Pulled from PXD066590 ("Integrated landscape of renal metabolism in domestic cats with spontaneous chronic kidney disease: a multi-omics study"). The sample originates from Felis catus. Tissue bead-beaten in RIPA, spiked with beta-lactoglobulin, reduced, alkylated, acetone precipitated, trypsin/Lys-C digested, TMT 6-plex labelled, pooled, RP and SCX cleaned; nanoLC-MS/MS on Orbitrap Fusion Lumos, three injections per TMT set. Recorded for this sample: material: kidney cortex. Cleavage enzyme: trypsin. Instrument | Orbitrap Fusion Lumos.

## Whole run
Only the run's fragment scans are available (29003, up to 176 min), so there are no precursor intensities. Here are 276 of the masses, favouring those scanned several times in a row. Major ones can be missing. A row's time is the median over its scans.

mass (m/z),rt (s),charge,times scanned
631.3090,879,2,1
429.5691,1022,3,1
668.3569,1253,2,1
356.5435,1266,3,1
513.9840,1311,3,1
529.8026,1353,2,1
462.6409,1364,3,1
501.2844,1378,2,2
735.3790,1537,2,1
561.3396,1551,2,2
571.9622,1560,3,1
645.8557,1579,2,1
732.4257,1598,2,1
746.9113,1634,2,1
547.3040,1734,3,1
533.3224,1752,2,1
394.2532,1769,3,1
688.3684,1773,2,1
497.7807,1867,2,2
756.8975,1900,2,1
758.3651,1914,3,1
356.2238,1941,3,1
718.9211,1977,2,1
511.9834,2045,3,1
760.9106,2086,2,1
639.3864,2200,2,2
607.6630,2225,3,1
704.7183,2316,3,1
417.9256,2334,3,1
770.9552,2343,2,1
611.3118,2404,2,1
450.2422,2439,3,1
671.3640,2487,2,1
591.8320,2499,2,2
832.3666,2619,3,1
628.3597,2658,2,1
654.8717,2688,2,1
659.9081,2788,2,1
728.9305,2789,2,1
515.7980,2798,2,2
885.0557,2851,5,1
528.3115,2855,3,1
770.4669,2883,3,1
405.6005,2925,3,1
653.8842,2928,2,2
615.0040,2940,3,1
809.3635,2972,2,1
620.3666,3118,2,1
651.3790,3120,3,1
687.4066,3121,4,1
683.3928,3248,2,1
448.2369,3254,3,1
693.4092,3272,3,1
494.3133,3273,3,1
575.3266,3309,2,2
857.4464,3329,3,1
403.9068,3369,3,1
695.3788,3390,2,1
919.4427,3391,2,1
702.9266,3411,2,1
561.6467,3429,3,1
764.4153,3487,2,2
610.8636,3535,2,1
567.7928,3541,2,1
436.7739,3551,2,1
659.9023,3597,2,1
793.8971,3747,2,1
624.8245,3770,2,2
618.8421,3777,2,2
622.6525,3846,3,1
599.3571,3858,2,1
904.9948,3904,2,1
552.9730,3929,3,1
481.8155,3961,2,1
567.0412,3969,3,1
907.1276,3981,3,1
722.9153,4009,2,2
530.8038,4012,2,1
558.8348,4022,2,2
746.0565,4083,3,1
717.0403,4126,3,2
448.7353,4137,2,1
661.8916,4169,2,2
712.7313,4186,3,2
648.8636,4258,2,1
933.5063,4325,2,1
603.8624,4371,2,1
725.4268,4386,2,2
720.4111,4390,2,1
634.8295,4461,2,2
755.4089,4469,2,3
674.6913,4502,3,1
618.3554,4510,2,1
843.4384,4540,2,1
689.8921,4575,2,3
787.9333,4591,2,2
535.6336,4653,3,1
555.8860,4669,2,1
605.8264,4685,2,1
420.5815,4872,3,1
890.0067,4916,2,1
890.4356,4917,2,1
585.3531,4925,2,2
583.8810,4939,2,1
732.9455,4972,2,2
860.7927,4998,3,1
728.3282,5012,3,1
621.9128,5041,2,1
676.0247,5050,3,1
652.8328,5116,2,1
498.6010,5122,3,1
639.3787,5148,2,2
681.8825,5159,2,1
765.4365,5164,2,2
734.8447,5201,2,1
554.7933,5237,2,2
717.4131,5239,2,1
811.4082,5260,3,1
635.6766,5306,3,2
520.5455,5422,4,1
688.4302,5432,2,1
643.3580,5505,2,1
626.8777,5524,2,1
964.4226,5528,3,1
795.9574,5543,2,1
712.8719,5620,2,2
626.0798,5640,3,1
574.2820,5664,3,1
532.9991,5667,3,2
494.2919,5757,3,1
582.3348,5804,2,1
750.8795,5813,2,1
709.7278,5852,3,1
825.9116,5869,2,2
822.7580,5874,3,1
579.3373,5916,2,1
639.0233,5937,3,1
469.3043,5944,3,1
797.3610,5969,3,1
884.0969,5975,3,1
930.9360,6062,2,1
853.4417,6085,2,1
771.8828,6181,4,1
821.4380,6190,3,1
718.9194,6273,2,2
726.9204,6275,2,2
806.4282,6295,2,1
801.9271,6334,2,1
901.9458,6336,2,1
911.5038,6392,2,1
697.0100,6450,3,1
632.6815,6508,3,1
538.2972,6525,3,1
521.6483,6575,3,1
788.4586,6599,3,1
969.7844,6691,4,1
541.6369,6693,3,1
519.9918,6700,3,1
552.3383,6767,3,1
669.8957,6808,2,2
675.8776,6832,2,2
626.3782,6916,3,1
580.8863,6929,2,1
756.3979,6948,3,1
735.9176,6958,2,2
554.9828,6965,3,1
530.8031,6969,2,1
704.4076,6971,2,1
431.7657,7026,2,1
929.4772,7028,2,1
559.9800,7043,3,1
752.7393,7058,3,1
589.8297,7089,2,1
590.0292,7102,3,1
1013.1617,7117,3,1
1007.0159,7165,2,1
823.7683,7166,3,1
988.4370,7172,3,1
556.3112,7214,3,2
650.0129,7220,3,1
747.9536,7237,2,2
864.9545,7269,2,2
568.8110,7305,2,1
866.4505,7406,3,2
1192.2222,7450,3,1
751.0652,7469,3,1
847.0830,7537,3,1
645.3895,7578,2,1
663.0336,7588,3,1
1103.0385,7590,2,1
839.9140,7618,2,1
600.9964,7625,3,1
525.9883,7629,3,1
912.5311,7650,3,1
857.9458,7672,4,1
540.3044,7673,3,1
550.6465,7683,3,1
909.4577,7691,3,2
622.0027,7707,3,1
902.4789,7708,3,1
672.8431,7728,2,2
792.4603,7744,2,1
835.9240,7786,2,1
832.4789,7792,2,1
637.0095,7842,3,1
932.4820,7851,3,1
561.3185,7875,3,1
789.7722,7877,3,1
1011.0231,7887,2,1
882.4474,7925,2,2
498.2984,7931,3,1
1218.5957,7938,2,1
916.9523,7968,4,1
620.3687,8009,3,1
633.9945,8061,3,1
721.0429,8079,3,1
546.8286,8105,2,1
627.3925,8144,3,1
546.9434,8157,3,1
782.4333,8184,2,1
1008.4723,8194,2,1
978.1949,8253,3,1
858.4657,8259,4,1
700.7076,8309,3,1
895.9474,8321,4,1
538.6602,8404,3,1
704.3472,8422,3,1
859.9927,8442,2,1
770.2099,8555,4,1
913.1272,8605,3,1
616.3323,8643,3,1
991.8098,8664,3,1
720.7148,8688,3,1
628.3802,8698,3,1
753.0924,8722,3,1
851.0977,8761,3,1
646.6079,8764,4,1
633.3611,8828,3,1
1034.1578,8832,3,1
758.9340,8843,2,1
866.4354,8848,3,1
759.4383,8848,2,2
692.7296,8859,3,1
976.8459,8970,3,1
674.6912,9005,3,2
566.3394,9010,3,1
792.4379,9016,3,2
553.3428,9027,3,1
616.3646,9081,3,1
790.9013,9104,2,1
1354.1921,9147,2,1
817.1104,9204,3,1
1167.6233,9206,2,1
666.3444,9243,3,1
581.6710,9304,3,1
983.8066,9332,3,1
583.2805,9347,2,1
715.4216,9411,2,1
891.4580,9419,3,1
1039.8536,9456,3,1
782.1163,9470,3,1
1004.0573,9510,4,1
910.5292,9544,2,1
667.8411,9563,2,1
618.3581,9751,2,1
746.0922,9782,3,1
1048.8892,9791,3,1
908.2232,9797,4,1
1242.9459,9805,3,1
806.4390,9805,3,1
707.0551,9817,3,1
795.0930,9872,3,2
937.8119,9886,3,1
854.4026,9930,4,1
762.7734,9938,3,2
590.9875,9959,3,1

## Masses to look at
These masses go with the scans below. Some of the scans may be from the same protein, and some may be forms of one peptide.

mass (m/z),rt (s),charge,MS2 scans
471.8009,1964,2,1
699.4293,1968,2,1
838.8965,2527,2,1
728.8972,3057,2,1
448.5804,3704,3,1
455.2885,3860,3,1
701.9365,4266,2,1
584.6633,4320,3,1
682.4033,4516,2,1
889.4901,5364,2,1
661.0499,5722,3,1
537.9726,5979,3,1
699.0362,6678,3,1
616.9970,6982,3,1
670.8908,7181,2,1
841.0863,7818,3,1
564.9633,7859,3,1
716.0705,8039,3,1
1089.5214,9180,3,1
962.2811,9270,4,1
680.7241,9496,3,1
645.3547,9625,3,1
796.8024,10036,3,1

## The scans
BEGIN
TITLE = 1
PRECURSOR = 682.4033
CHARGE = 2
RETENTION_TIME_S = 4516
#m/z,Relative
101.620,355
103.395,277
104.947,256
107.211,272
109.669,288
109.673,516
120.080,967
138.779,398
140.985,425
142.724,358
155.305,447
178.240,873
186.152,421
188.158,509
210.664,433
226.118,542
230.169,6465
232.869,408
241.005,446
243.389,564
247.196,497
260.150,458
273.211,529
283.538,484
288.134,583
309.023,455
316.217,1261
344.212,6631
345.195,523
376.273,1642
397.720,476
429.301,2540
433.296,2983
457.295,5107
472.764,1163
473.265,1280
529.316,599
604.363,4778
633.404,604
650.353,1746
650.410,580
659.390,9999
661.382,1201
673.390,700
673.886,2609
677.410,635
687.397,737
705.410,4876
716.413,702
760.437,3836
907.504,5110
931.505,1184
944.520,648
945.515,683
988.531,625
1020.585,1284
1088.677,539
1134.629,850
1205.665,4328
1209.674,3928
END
Ranking:
* [TMT6plex]-NIFTPEGK[TMT6plex]	99%
Source protein: Solute carrier family 25 member 20 (SLC25A20, A0ABI8AT07)
Explained peaks: 376.273 (y1), 433.296 (y2), 659.390 (y4), 760.437 (y5), 907.504 (y6), 1020.585 (y7), 344.212 (b1), 457.295 (b2), 604.363 (b3), 705.410 (b4), 931.505 (b6), 988.531 (b7), 687.397 (b4-H2O), 316.217 (a1), 429.301 (a2), 673.390 (precursor-H2O²⁺), 673.886 (precursor-NH3²⁺), 120.080 (F immonium), 230.169 (tag ion)

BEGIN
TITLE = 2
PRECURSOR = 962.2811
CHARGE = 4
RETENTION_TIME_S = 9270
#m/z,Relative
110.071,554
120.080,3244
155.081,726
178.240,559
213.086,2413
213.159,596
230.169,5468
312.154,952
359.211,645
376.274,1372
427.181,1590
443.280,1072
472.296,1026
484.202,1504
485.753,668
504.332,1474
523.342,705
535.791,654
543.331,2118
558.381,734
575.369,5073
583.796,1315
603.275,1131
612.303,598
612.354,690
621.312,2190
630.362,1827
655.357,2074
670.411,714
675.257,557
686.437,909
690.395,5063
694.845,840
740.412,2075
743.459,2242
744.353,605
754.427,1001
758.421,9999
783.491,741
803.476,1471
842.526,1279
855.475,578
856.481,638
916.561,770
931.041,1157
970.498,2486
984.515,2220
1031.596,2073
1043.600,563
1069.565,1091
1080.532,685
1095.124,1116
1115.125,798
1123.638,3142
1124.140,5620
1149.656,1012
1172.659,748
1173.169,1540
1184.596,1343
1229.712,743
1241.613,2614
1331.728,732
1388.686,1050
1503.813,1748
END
Ranking:
* [TMT6plex]-ELASQPDVDGFLVGGASLK[TMT6plex]PEFVDIIN[Deamidated]AK[TMT6plex]Q	99%
Source protein: Triosephosphate isomerase (USP5, A0ABI7XRR2)
Explained peaks: 504.332 (y2), 575.369 (y3), 690.395 (y4), 803.476 (y5), 916.561 (y6), 1031.596 (y7), 1503.813 (y11), 931.041 (y12²⁺), 1095.124 (y16²⁺), 1123.638 (y17²⁺), 1173.169 (y18²⁺), 1229.712 (y19²⁺), 359.211 (b1), 472.296 (b2), 543.331 (b3), 630.362 (b4), 758.421 (b5), 855.475 (b6), 970.498 (b7), 1069.565 (b8), 1184.596 (b9), 1241.613 (b10), 1388.686 (b11), 1115.125 (y17-NH3²⁺), 612.354 (b4-H2O), 740.412 (b5-H2O), 213.086 (int(PD)), 213.159 (int(LV)), 312.154 (int(PDV)), 427.181 (int(PDVD)), 484.202 (int(PDVDG)), 558.381 (int(SLK[TMT6plex])), 120.080 (F immonium), 230.169 (tag ion), 1124.140 (y17²⁺ isotope)

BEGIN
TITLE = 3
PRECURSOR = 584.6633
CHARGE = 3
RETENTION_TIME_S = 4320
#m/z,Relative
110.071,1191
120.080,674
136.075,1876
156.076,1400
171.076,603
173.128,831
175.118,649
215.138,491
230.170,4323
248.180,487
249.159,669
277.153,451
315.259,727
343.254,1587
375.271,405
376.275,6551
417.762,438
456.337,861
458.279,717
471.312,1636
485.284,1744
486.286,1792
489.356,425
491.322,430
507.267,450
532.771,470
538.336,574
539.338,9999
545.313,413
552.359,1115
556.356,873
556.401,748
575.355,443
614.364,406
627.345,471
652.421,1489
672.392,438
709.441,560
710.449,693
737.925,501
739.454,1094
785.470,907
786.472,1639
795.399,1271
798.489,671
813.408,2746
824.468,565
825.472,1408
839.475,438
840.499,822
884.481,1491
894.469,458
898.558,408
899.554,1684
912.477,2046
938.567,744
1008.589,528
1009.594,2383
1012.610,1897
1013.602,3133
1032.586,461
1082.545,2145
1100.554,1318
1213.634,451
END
Ranking:
* ELIRDEGVTSLYK[TMT6plex]	99%
Source protein: Solute carrier family 25 member 20 (SLC25A20, A0ABI8AT07)
Explained peaks: 376.275 (y1), 539.338 (y2), 652.421 (y3), 739.454 (y4), 840.499 (y5), 627.345 (b5), 813.408 (b7), 912.477 (b8), 507.267 (b9²⁺), 1100.554 (b10), 1213.634 (b11), 795.399 (b7-H2O), 894.469 (b8-H2O), 1082.545 (b10-H2O), 215.138 (a2), 884.481 (a8), 249.159 (int(LY-CO)), 277.153 (int(LY)), 136.075 (Y immonium), 230.170 (tag ion)

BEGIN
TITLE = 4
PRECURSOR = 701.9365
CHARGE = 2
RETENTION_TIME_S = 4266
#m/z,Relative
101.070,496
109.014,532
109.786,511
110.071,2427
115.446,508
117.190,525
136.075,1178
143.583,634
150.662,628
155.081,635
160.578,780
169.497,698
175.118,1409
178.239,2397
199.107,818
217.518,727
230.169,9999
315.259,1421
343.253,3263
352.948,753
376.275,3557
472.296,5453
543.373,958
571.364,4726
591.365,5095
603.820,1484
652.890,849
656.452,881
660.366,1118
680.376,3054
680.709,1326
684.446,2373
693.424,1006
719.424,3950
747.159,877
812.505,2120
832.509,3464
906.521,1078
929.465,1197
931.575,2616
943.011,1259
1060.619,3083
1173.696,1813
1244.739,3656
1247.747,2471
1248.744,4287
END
Ranking:
* [TMT6plex]-LEVIQSQK[TMT6plex]	99%
Source protein: Tyrosine-protein phosphatase non-receptor type (PTPN6, A0ABI7YN24)
Explained peaks: 376.275 (y1), 591.365 (y3), 719.424 (y4), 832.509 (y5), 931.575 (y6), 1060.619 (y7), 343.253 (b1), 472.296 (b2), 571.364 (b3), 684.446 (b4), 812.505 (b5), 315.259 (a1), 543.373 (a3), 656.452 (a4), 693.424 (precursor-NH3²⁺), 101.070 (Q immonium), 230.169 (tag ion)

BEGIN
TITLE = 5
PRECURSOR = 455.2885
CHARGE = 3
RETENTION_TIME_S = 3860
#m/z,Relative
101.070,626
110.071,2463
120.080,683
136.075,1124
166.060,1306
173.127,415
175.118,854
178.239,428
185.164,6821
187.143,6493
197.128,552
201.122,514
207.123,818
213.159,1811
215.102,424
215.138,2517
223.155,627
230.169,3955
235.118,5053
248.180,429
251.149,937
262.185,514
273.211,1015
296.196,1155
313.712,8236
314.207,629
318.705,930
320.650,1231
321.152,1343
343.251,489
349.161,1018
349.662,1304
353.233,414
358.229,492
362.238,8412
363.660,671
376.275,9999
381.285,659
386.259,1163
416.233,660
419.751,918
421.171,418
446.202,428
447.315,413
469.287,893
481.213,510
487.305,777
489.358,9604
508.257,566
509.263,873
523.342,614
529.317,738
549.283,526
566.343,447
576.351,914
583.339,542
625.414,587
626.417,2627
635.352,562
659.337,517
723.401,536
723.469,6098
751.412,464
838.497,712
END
Ranking:
* LVTIVDPHIK[TMT6plex]	99%
Source protein: Glucosidase II alpha subunit (GANAB, A0ABI8ARR4)
Explained peaks: 376.275 (y1), 489.358 (y2), 626.417 (y3), 313.712 (y3²⁺), 723.469 (y4), 362.238 (y4²⁺), 838.497 (y5), 419.751 (y5²⁺), 469.287 (y6²⁺), 576.351 (y8²⁺), 213.159 (b2), 314.207 (b3), 296.196 (b3-H2O), 185.164 (a2), 173.127 (int(VT-CO)), 187.143 (int(TI-CO)), 197.128 (int(TI-H2O)), 201.122 (int(VT)), 207.123 (int(PH-CO)), 215.102 (int(VD)), 215.138 (int(TI)), 223.155 (int(HI-CO)), 235.118 (int(PH)), 251.149 (int(HI)), 110.071 (H immonium), 230.169 (tag ion)

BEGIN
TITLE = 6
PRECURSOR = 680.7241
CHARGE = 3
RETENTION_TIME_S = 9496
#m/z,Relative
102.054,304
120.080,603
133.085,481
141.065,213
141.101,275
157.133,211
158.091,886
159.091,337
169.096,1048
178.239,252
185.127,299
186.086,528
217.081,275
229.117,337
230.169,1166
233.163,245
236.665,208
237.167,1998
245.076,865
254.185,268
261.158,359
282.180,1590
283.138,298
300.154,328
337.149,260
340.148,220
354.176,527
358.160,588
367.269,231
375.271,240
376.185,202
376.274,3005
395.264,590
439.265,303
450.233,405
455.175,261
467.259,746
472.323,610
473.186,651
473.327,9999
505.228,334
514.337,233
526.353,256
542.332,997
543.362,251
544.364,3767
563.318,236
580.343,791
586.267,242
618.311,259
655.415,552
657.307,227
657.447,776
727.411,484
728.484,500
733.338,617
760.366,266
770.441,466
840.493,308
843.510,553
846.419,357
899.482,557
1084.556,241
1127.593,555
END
Ranking: no peptide assigned

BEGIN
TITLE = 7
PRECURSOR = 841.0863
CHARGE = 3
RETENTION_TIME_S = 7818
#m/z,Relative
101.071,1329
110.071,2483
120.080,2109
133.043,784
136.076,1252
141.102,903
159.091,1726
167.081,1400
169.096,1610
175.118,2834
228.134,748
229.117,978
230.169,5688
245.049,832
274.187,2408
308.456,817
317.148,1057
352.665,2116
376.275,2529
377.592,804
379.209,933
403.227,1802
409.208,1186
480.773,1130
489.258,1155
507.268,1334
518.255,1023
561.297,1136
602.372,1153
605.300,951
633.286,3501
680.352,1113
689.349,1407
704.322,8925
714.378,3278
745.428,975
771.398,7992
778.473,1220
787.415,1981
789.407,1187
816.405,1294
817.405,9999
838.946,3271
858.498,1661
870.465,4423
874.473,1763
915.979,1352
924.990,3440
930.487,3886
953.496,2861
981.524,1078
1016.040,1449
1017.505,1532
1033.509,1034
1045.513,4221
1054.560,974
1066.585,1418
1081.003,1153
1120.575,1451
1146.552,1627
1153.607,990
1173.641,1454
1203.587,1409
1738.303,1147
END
Ranking:
* [TMT6plex]-GGC[Carbamidomethyl]EAILDTGTSLM[Oxidation]VGPVDEVR	99%
Source protein: Cathepsin D (A0ABI7W5T3)
Explained peaks: 175.118 (y1), 274.187 (y2), 403.227 (y3), 518.255 (y4), 714.378 (y6), 771.398 (y7), 870.465 (y8), 1017.505 (y9), 633.286 (b4), 704.322 (b5), 817.405 (b6), 930.487 (b7), 1045.513 (b8), 1203.587 (b10), 953.496 (y9-CH4SO), 1066.585 (y10-CH4SO), 1081.003 (y20-NH3²⁺), 789.407 (a6), 229.117 (int(LD)), 133.043 (C(cam) immonium), 230.169 (tag ion)

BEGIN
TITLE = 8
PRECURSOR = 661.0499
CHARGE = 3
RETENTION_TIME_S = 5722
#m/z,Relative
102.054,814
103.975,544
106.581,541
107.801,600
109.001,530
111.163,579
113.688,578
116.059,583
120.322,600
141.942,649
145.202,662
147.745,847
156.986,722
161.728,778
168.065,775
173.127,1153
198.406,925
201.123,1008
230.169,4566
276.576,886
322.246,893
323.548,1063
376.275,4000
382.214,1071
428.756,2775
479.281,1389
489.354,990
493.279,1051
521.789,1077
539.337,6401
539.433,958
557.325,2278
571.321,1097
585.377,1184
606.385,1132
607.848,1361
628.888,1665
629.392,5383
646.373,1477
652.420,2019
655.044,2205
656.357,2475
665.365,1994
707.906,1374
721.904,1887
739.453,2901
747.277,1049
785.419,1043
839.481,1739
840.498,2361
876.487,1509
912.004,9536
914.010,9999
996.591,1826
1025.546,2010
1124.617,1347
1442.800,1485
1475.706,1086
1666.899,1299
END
Against scan 3, this peptide measures about 229.16 Da heavier. Recurring here: scan 3's y1, y2, y3, y4 and y5. Shifted by that mass: scan 3's b11 to 1442.800.
Ranking:
* [TMT6plex]-ELIRDEGVTSLYK[TMT6plex]	99%
Source protein: Solute carrier family 25 member 20 (SLC25A20, A0ABI8AT07)
Explained peaks: 376.275 (y1), 539.337 (y2), 652.420 (y3), 739.453 (y4), 840.498 (y5), 996.591 (y7), 585.377 (b3), 428.756 (b5²⁺), 493.279 (b6²⁺), 521.789 (b7²⁺), 571.321 (b8²⁺), 665.365 (b10²⁺), 1442.800 (b11), 721.904 (b11²⁺), 839.481 (b5-NH3), 1025.546 (b7-NH3), 1124.617 (b8-NH3), 656.357 (b10-H2O²⁺), 655.044 (precursor-H2O³⁺), 102.054 (E immonium), 230.169 (tag ion)

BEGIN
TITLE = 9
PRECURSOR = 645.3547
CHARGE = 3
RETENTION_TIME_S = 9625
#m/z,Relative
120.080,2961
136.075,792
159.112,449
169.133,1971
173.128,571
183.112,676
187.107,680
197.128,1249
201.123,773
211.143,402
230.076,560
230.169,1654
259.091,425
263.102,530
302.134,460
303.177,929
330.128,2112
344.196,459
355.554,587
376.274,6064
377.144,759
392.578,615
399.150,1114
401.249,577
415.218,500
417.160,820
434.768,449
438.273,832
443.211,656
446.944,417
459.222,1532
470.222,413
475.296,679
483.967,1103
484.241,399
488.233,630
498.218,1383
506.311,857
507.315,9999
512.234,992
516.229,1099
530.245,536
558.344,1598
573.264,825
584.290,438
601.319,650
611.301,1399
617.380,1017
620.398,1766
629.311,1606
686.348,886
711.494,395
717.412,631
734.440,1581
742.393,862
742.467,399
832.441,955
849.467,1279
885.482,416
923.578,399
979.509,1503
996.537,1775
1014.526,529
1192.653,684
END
Ranking:
* ISVDDVLPVFDNLMK[TMT6plex]	99%
Source protein: Cathepsin D (A0ABI7W5T3)
Explained peaks: 376.274 (y1), 507.315 (y2), 620.398 (y3), 734.440 (y4), 849.467 (y5), 996.537 (y6), 1192.653 (y8), 201.123 (b2), 415.218 (b4), 530.245 (b5), 629.311 (b6), 742.393 (b7), 717.412 (y4-NH3), 832.441 (y5-NH3), 979.509 (y6-NH3), 183.112 (b2-H2O), 512.234 (b5-H2O), 611.301 (b6-H2O), 173.128 (a2), 601.319 (a6), 159.112 (int(SV-CO)), 169.133 (int(PV-CO)), 187.107 (int(SV)), 197.128 (int(PV)), 211.143 (int(LP)), 230.076 (int(DN)), 263.102 (int(FD)), 302.134 (int(SVD)), 330.128 (int(VDD)), 344.196 (int(PVF)), 377.144 (int(FDN)), 417.160 (int(SVDD)), 443.211 (int(DDVL)), 459.222 (int(PVFD)), 573.264 (int(PVFDN)), 686.348 (int(PVFDNL)), 120.080 (F immonium), 230.169 (tag ion)

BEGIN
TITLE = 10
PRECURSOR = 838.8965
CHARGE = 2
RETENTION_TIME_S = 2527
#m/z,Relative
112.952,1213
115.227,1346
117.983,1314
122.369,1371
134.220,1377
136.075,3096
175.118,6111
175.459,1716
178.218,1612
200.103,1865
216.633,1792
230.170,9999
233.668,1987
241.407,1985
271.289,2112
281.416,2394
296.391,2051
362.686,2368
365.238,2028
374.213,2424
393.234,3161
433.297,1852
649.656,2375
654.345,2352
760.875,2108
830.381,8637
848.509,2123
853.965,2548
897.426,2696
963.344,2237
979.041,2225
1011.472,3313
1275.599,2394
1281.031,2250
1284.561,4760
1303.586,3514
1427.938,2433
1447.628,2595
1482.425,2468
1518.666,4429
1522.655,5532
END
Ranking:
* [TMT6plex]-YFNNENYEAQR	99%
Source protein: Iron-sulfur clusters transporter ABCB7, mitochondrial (ABCB7, A0ABI7VSJ8)
Explained peaks: 175.118 (y1), 374.213 (y3), 1284.561 (y10), 393.234 (b1), 654.345 (b3), 897.426 (b5), 1011.472 (b6), 1303.586 (b8), 365.238 (a1), 830.381 (precursor-NH3²⁺), 136.075 (Y immonium), 230.170 (tag ion)

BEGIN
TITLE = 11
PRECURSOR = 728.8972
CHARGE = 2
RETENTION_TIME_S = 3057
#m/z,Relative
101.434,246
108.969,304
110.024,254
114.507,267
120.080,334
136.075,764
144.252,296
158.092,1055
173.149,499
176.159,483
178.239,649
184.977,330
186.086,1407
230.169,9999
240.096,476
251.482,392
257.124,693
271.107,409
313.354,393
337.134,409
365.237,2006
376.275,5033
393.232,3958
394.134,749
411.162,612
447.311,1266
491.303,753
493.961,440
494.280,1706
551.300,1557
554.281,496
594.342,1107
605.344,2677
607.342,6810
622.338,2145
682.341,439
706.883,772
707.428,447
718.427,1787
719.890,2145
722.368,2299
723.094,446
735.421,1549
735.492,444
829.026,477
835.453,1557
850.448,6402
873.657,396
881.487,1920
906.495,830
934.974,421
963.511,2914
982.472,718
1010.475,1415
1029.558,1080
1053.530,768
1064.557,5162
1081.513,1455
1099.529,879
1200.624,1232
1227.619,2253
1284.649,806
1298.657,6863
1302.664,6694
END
Ranking:
* [TMT6plex]-YTGALDC[Carbamidomethyl]AK[TMT6plex]	99%
Source protein: Solute carrier family 25 member 20 (SLC25A20, A0ABI8AT07)
Explained peaks: 376.275 (y1), 447.311 (y2), 607.342 (y3), 722.368 (y4), 835.453 (y5), 906.495 (y6), 963.511 (y7), 1064.557 (y8), 393.232 (b1), 494.280 (b2), 551.300 (b3), 622.338 (b4), 735.421 (b5), 850.448 (b6), 1010.475 (b7), 1081.513 (b8), 365.237 (a1), 594.342 (a4), 707.428 (a5), 719.890 (precursor-H2O²⁺), 136.075 (Y immonium), 230.169 (tag ion)

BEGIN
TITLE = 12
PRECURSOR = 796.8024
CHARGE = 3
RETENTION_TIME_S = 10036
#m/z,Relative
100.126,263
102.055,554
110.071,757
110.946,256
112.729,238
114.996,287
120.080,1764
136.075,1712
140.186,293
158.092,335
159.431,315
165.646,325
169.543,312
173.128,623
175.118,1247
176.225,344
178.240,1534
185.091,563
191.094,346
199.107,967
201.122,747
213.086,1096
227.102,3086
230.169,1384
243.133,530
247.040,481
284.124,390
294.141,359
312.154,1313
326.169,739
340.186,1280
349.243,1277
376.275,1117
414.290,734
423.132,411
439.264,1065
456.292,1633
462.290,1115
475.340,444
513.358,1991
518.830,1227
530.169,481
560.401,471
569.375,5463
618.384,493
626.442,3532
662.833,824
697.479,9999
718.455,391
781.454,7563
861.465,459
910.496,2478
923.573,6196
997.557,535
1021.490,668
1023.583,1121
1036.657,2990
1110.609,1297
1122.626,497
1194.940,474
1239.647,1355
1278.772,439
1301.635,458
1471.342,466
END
Ranking:
* [TMT6plex]-ALVLAPELLESLEPDLPALR	99%
Source protein: long-chain-fatty-acid--CoA ligase (SLC27A3, A0ABI7WR26)
Explained peaks: 175.118 (y1), 456.292 (y4), 569.375 (y5), 781.454 (y7), 910.496 (y8), 1023.583 (y9), 1110.609 (y10), 1239.647 (y11), 414.290 (b2), 513.358 (b3), 626.442 (b4), 697.479 (b5), 923.573 (b7), 1036.657 (b8), 1278.772 (b10), 158.092 (y1-NH3), 439.264 (y4-NH3), 173.128 (int(SL-CO)), 185.091 (int(PD-CO)), 199.107 (int(PE-CO)), 201.122 (int(SL)), 213.086 (int(PD)), 227.102 (int(PE)), 243.133 (int(EL)), 326.169 (int(PDL)), 340.186 (int(PEL)), 102.055 (E immonium), 230.169 (tag ion)

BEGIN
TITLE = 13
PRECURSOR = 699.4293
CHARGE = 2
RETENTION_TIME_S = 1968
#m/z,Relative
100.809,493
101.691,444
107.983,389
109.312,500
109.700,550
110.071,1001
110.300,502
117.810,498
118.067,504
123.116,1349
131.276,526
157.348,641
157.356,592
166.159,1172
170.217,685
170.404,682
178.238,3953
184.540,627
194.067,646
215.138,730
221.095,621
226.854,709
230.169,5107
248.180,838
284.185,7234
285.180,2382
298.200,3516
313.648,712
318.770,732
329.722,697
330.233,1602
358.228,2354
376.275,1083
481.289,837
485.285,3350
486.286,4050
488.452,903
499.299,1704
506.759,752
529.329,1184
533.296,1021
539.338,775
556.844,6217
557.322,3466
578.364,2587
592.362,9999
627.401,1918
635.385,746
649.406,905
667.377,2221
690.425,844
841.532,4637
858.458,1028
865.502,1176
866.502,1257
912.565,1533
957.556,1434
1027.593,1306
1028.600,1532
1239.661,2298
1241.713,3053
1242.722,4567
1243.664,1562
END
Ranking:
* [TMT6plex]-GAQAPTK[TMT6plex]APV	95%
Source protein: Large ribosomal subunit protein eL29 (RPL29, A0ABI8A1R0)
Explained peaks: 215.138 (y2), 841.532 (y6), 912.565 (y7), 358.228 (b2), 486.286 (b3), 557.322 (b4), 556.844 (b7²⁺), 592.362 (b8²⁺), 330.233 (a2), 529.329 (a4), 690.425 (precursor-H2O²⁺), 627.401 (int(APTK[TMT6plex])), 230.169 (tag ion)

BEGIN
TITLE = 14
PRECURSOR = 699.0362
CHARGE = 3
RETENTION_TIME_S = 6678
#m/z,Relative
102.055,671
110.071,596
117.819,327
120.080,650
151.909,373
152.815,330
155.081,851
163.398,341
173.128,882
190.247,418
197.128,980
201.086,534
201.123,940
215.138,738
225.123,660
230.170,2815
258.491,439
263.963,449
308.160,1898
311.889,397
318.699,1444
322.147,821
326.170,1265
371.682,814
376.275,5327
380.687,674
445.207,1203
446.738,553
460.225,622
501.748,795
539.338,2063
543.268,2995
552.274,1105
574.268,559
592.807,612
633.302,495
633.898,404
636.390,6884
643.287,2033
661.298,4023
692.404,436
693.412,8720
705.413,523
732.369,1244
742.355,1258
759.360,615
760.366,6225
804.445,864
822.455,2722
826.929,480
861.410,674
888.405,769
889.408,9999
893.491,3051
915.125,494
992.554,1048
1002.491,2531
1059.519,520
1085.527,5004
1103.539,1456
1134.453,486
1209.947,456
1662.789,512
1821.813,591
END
Ranking:
* [TMT6plex]-DDNSVELTVAEGPYK[TMT6plex]	99%
Source protein: Glucosidase II alpha subunit (GANAB, A0ABI8ARR4)
Explained peaks: 376.275 (y1), 539.338 (y2), 636.390 (y3), 318.699 (y3²⁺), 693.412 (y4), 822.455 (y5), 893.491 (y6), 992.554 (y7), 460.225 (b2), 574.268 (b3), 661.298 (b4), 760.366 (b5), 889.408 (b6), 1002.491 (b7), 1103.539 (b8), 804.445 (y5-H2O), 643.287 (b4-H2O), 742.355 (b5-H2O), 1085.527 (b8-H2O), 633.302 (a4), 732.369 (a5), 861.410 (a6), 155.081 (int(GP)), 173.128 (int(TV-CO)), 197.128 (int(LT-H2O)), 201.086 (int(AE)), 201.123 (int(TV)), 215.138 (int(LT)), 102.055 (E immonium), 230.170 (tag ion)

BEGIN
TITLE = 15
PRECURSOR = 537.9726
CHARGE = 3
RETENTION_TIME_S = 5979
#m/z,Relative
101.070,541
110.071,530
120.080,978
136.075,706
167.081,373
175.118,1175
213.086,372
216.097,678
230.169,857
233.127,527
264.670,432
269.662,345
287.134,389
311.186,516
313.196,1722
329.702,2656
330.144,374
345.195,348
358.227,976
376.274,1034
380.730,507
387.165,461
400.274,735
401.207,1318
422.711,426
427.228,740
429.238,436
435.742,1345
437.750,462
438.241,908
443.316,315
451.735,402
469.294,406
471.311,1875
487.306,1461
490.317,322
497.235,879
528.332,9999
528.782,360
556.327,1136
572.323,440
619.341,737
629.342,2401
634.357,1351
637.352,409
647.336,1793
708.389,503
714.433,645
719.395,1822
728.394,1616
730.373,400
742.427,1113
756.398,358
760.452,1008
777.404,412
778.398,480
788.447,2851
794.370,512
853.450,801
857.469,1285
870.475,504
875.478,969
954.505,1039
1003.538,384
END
Ranking:
* [TMT6plex]-DGLGGLPDIVRDR	99%
Source protein: Triosephosphate isomerase (USP5, A0ABI7XRR2)
Explained peaks: 175.118 (y1), 329.702 (y5²⁺), 870.475 (y7), 435.742 (y7²⁺), 634.357 (y12²⁺), 345.195 (b1), 572.323 (b4), 629.342 (b5), 742.427 (b6), 954.505 (b8), 719.395 (b12²⁺), 756.398 (y6-NH3), 853.450 (y7-NH3), 427.228 (y7-NH3²⁺), 487.306 (a3), 714.433 (a6), 230.169 (tag ion)

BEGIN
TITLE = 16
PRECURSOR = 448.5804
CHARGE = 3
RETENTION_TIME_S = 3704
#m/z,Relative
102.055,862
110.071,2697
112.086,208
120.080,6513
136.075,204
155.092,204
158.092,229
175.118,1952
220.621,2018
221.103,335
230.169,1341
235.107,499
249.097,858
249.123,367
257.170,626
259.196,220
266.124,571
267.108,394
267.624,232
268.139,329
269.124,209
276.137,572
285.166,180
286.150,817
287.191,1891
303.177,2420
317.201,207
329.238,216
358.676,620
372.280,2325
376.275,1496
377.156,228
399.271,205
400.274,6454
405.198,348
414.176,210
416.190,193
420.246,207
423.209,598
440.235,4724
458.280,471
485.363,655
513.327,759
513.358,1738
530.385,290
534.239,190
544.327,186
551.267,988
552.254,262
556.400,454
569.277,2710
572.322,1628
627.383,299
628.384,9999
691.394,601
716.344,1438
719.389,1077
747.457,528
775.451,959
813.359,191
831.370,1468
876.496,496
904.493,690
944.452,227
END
Ranking:
* [TMT6plex]-GLLDFEHQR	99%
Source protein: Glucosidase II alpha subunit (GANAB, A0ABI8ARR4)
Explained peaks: 175.118 (y1), 303.177 (y2), 440.235 (y3), 220.621 (y3²⁺), 569.277 (y4), 716.344 (y5), 358.676 (y5²⁺), 831.370 (y6), 416.190 (y6²⁺), 944.452 (y7), 287.191 (b1), 400.274 (b2), 513.358 (b3), 628.384 (b4), 775.451 (b5), 904.493 (b6), 158.092 (y1-NH3), 285.166 (y2-H2O), 286.150 (y2-NH3), 423.209 (y3-NH3), 551.267 (y4-H2O), 552.254 (y4-NH3), 276.137 (y4-H2O²⁺), 813.359 (y6-H2O), 259.196 (a1), 372.280 (a2), 485.363 (a3), 747.457 (a5), 876.496 (a6), 249.097 (int(EH-H2O)), 266.124 (int(HQ)), 267.108 (int(EH)), 414.176 (int(FEH)), 102.055 (E immonium), 110.071 (H immonium), 112.086 (R-NH3 immonium), 120.080 (F immonium), 230.169 (tag ion)

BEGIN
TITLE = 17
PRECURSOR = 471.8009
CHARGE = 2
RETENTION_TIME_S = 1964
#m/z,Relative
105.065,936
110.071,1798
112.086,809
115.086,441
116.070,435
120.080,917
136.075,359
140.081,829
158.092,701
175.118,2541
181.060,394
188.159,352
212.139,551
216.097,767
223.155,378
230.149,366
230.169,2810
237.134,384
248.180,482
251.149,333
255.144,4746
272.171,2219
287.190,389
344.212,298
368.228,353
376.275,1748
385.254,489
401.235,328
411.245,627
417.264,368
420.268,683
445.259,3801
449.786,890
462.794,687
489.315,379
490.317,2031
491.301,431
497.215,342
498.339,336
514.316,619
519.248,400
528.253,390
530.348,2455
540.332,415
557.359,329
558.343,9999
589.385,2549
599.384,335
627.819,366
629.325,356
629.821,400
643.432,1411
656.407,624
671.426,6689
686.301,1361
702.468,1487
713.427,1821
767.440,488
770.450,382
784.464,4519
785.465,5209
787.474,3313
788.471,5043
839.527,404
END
Ranking:
* [TMT6plex]-GGTIIPR	99%
Source protein: Glucosidase II alpha subunit (GANAB, A0ABI8ARR4)
Explained peaks: 175.118 (y1), 272.171 (y2), 385.254 (y3), 498.339 (y4), 599.384 (y5), 656.407 (y6), 287.190 (b1), 344.212 (b2), 445.259 (b3), 558.343 (b4), 671.426 (b5), 158.092 (y1-NH3), 255.144 (y2-NH3), 368.228 (y3-NH3), 540.332 (b4-H2O), 417.264 (a3), 530.348 (a4), 643.432 (a5), 462.794 (precursor-H2O²⁺), 112.086 (R-NH3 immonium), 230.169 (tag ion)

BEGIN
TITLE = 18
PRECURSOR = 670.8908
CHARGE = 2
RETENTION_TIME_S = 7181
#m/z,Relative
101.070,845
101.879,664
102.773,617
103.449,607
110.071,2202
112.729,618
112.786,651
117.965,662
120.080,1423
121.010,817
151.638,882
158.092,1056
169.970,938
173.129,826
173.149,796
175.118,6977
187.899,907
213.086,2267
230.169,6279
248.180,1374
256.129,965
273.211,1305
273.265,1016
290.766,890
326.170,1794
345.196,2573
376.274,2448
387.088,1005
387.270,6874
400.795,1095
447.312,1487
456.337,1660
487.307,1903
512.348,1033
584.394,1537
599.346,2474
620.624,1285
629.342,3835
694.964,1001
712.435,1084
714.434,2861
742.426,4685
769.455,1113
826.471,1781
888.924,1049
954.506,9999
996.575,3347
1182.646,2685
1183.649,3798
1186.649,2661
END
Compared with scan 15, this peptide measures about 271.13 Da lighter. Shared peaks include that scan's b1, b5, b6, b8 and y1. Moved by the same mass: scan 15's y7 to 599.346 (y5 here).
Ranking:
* [TMT6plex]-DGLGGLPDIVR	99%
Source protein: Triosephosphate isomerase (USP5, A0ABI7XRR2)
Explained peaks: 175.118 (y1), 387.270 (y3), 599.346 (y5), 712.435 (y6), 769.455 (y7), 826.471 (y8), 996.575 (y10), 345.196 (b1), 629.342 (b5), 742.426 (b6), 954.506 (b8), 158.092 (y1-NH3), 487.307 (a3), 714.434 (a6), 213.086 (int(PD)), 326.170 (int(LPD)), 230.169 (tag ion)

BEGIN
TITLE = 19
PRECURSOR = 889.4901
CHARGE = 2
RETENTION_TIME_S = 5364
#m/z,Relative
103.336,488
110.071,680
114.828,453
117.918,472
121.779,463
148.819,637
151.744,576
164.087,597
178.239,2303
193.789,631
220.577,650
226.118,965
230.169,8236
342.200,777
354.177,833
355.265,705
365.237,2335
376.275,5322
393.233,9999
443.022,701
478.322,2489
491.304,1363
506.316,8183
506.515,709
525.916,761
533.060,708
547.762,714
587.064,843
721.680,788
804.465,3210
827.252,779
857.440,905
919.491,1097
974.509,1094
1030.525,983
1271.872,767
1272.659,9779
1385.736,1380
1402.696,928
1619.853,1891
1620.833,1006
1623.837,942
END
Ranking:
* [TMT6plex]-YIPQQDALEDK[TMT6plex]	99%
Source protein: FERM, ARHGEF and pleckstrin domain-containing protein 1 (FARP1, A0ABI7YJ78)
Explained peaks: 376.275 (y1), 491.304 (y2), 804.465 (y5), 919.491 (y6), 1272.659 (y9), 1385.736 (y10), 393.233 (b1), 506.316 (b2), 974.509 (b6), 1402.696 (b10), 1030.525 (y7-NH3), 365.237 (a1), 478.322 (a2), 226.118 (int(PQ)), 354.177 (int(PQQ)), 230.169 (tag ion)

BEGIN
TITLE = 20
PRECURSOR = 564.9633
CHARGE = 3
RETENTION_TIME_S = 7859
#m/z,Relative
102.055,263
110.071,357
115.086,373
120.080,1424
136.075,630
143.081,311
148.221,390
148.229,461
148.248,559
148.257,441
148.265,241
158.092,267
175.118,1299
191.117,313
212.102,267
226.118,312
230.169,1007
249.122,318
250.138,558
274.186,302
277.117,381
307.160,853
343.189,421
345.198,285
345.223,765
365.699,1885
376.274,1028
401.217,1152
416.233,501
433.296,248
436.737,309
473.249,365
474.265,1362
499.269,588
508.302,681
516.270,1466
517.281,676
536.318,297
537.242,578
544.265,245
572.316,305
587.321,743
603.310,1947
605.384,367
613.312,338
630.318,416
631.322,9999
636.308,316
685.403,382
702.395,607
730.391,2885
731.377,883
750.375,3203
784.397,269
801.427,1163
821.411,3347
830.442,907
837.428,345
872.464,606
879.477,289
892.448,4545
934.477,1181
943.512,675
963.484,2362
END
Ranking:
* [TMT6plex]-DATNVAAAFEEAVR	99%
Source protein: small monomeric GTPase (RAB9A, A0ABI7VY79)
Explained peaks: 175.118 (y1), 274.186 (y2), 345.223 (y3), 474.265 (y4), 603.310 (y5), 750.375 (y6), 821.411 (y7), 892.448 (y8), 963.484 (y9), 345.198 (b1), 416.233 (b2), 517.281 (b3), 631.322 (b4), 730.391 (b5), 801.427 (b6), 872.464 (b7), 158.092 (y1-NH3), 630.318 (y12-H2O²⁺), 499.269 (b3-H2O), 613.312 (b4-H2O), 784.397 (b6-NH3), 702.395 (a5), 115.086 (int(AA-CO)), 143.081 (int(AA)), 249.122 (int(FE-CO)), 277.117 (int(FE)), 102.055 (E immonium), 120.080 (F immonium), 230.169 (tag ion)

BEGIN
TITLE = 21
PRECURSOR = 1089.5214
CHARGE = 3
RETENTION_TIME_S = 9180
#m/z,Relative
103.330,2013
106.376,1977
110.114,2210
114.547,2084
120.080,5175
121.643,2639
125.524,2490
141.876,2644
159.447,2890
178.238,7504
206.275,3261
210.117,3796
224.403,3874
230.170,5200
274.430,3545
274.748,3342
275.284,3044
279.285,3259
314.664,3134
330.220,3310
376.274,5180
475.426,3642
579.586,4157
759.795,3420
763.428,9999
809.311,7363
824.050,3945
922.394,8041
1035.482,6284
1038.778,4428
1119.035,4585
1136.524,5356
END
Ranking:
* [TMT6plex]-GSDC[Carbamidomethyl]C[Carbamidomethyl]LLTFSVDDSQSFQNLSNWK[TMT6plex]	90%
Source protein: small monomeric GTPase (RAB9A, A0ABI7VY79)
Explained peaks: 376.274 (y1), 763.428 (y4), 809.311 (b5), 922.394 (b6), 1035.482 (b7), 1136.524 (b8), 120.080 (F immonium), 230.170 (tag ion)

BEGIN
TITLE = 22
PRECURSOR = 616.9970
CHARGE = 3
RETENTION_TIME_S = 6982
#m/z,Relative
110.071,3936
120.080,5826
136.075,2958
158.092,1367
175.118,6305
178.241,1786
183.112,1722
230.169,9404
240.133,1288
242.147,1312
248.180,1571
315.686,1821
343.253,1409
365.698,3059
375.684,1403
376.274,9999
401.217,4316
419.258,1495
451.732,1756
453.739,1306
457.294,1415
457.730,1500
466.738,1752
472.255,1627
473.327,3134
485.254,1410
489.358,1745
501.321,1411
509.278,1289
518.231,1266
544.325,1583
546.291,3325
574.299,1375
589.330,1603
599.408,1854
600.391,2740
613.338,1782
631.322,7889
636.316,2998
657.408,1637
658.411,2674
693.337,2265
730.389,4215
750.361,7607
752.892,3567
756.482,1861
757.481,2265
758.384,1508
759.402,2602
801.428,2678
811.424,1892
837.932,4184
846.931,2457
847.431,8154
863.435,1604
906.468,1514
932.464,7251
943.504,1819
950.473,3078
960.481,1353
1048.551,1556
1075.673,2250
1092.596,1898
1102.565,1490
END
Against scan 20, this peptide measures about 156.10 Da heavier. The peaks in common include scan 20's b4, b5, b6 and y1. Moved by the same mass: scan 20's y3 to 501.321 (y4 here), y5 to 759.402 (y6 here), y6 to 906.468 (y7 here), y8 to 1048.551 (y9 here).
Ranking:
* [TMT6plex]-DATNVAAAFEEAVRR	99%
Source protein: small monomeric GTPase (RAB9A, A0ABI7VY79)
Explained peaks: 175.118 (y1), 501.321 (y4), 315.686 (y5²⁺), 759.402 (y6), 906.468 (y7), 453.739 (y7²⁺), 1048.551 (y9), 752.892 (y14²⁺), 631.322 (b4), 730.389 (b5), 801.428 (b6), 943.504 (b8), 837.932 (b14²⁺), 158.092 (y1-NH3), 613.338 (y5-NH3), 960.481 (y8-NH3), 1102.565 (y10-NH3), 242.147 (int(VAA)), 120.080 (F immonium), 230.169 (tag ion)

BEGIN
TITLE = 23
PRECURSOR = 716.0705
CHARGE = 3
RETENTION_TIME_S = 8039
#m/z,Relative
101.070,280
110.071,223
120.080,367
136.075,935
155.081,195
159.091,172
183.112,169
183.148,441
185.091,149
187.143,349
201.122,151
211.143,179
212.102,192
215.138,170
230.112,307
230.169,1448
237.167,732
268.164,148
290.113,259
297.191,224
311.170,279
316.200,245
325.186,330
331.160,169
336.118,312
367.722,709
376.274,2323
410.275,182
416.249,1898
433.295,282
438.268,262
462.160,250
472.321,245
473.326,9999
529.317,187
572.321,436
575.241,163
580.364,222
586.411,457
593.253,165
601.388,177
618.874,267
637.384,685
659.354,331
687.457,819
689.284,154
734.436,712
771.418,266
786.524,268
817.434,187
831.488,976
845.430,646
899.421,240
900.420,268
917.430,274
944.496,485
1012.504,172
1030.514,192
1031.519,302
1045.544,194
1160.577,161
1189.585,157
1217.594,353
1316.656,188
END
Ranking:
* GSYGDLGGPIITTQVTIPK[TMT6plex]	90%
Source protein: Heterogeneous nuclear ribonucleoprotein K (HNRNPK, A0ABI7WK84)
Explained peaks: 376.274 (y1), 473.326 (y2), 237.167 (y2²⁺), 586.411 (y3), 687.457 (y4), 786.524 (y5), 593.253 (b6), 917.430 (b10), 1030.514 (b11), 290.113 (b3-H2O), 462.160 (b5-H2O), 575.241 (b6-H2O), 689.284 (b8-H2O), 899.421 (b10-H2O), 1012.504 (b11-H2O), 155.081 (int(GP)), 183.112 (int(VT-H2O)), 183.148 (int(PI-CO)), 187.143 (int(IT-CO)), 201.122 (int(VT)), 211.143 (int(PI)), 212.102 (int(GGP)), 215.138 (int(IT)), 230.112 (int(TQ)), 268.164 (int(GPI)), 325.186 (int(LGGP)), 331.160 (int(TTQ)), 336.118 (int(YGD)), 101.070 (Q immonium), 136.075 (Y immonium), 230.169 (tag ion), 900.420 (b10-H2O isotope)

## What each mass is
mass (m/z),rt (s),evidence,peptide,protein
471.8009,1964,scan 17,[TMT6plex]-GGTIIPR,GANAB
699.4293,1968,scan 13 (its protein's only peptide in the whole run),[TMT6plex]-GAQAPTK[TMT6plex]APV,RPL29 (rests on one peptide)
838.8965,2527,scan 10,[TMT6plex]-YFNNENYEAQR,ABCB7
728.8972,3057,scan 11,[TMT6plex]-YTGALDC[Carbamidomethyl]AK[TMT6plex],SLC25A20
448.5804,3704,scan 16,[TMT6plex]-GLLDFEHQR,GANAB
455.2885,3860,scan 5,LVTIVDPHIK[TMT6plex],GANAB
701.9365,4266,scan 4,[TMT6plex]-LEVIQSQK[TMT6plex],PTPN6
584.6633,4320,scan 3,ELIRDEGVTSLYK[TMT6plex],SLC25A20
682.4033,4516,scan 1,[TMT6plex]-NIFTPEGK[TMT6plex],SLC25A20
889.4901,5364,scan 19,[TMT6plex]-YIPQQDALEDK[TMT6plex],FARP1
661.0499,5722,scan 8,[TMT6plex]-ELIRDEGVTSLYK[TMT6plex],SLC25A20
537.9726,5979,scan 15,[TMT6plex]-DGLGGLPDIVRDR,USP5
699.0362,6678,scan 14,[TMT6plex]-DDNSVELTVAEGPYK[TMT6plex],GANAB
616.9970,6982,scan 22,[TMT6plex]-DATNVAAAFEEAVRR,RAB9A
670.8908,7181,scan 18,[TMT6plex]-DGLGGLPDIVR,USP5
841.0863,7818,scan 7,[TMT6plex]-GGC[Carbamidomethyl]EAILDTGTSLM[Oxidation]VGPVDEVR,Cathepsin D (A0ABI7W5T3)
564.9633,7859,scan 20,[TMT6plex]-DATNVAAAFEEAVR,RAB9A
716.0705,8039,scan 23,GSYGDLGGPIITTQVTIPK[TMT6plex],HNRNPK
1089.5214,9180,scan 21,[TMT6plex]-GSDC[Carbamidomethyl]C[Carbamidomethyl]LLTFSVDDSQSFQNLSNWK[TMT6plex],RAB9A
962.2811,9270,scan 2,[TMT6plex]-ELASQPDVDGFLVGGASLK[TMT6plex]PEFVDIIN[Deamidated]AK[TMT6plex]Q,USP5
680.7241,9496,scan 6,unassigned,-
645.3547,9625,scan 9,ISVDDVLPVFDNLMK[TMT6plex],Cathepsin D (A0ABI7W5T3)
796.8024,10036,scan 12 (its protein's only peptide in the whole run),[TMT6plex]-ALVLAPELLESLEPDLPALR,SLC27A3 (rests on one peptide)

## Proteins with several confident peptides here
- Scans 1, 3, 8 and 11: 3 peptides of Solute carrier family 25 member 20 (SLC25A20, A0ABI8AT07). These scans cover residues 149-157, 195-202 and 255-267 of its 301 residues.
- Scans 2, 15 and 18: 3 peptides of Triosephosphate isomerase (USP5, A0ABI7XRR2). These scans cover residues 167-179 and 1061-1090 of its 1090 residues.
- Scans 5, 14, 16 and 17: 4 peptides of Glucosidase II alpha subunit (GANAB, A0ABI8ARR4). These scans cover residues 134-148, 174-182, 463-472 and 806-812 of its 944 residues.
- Scans 7 and 9: 2 peptides of Cathepsin D (A0ABI7W5T3). These scans cover residues 203-217 and 285-306 of its 409 residues.
- Scans 20, 21 and 22: 3 peptides of small monomeric GTPase (RAB9A, A0ABI7VY79). These scans cover residues 147-170 and 225-239 of its 269 residues.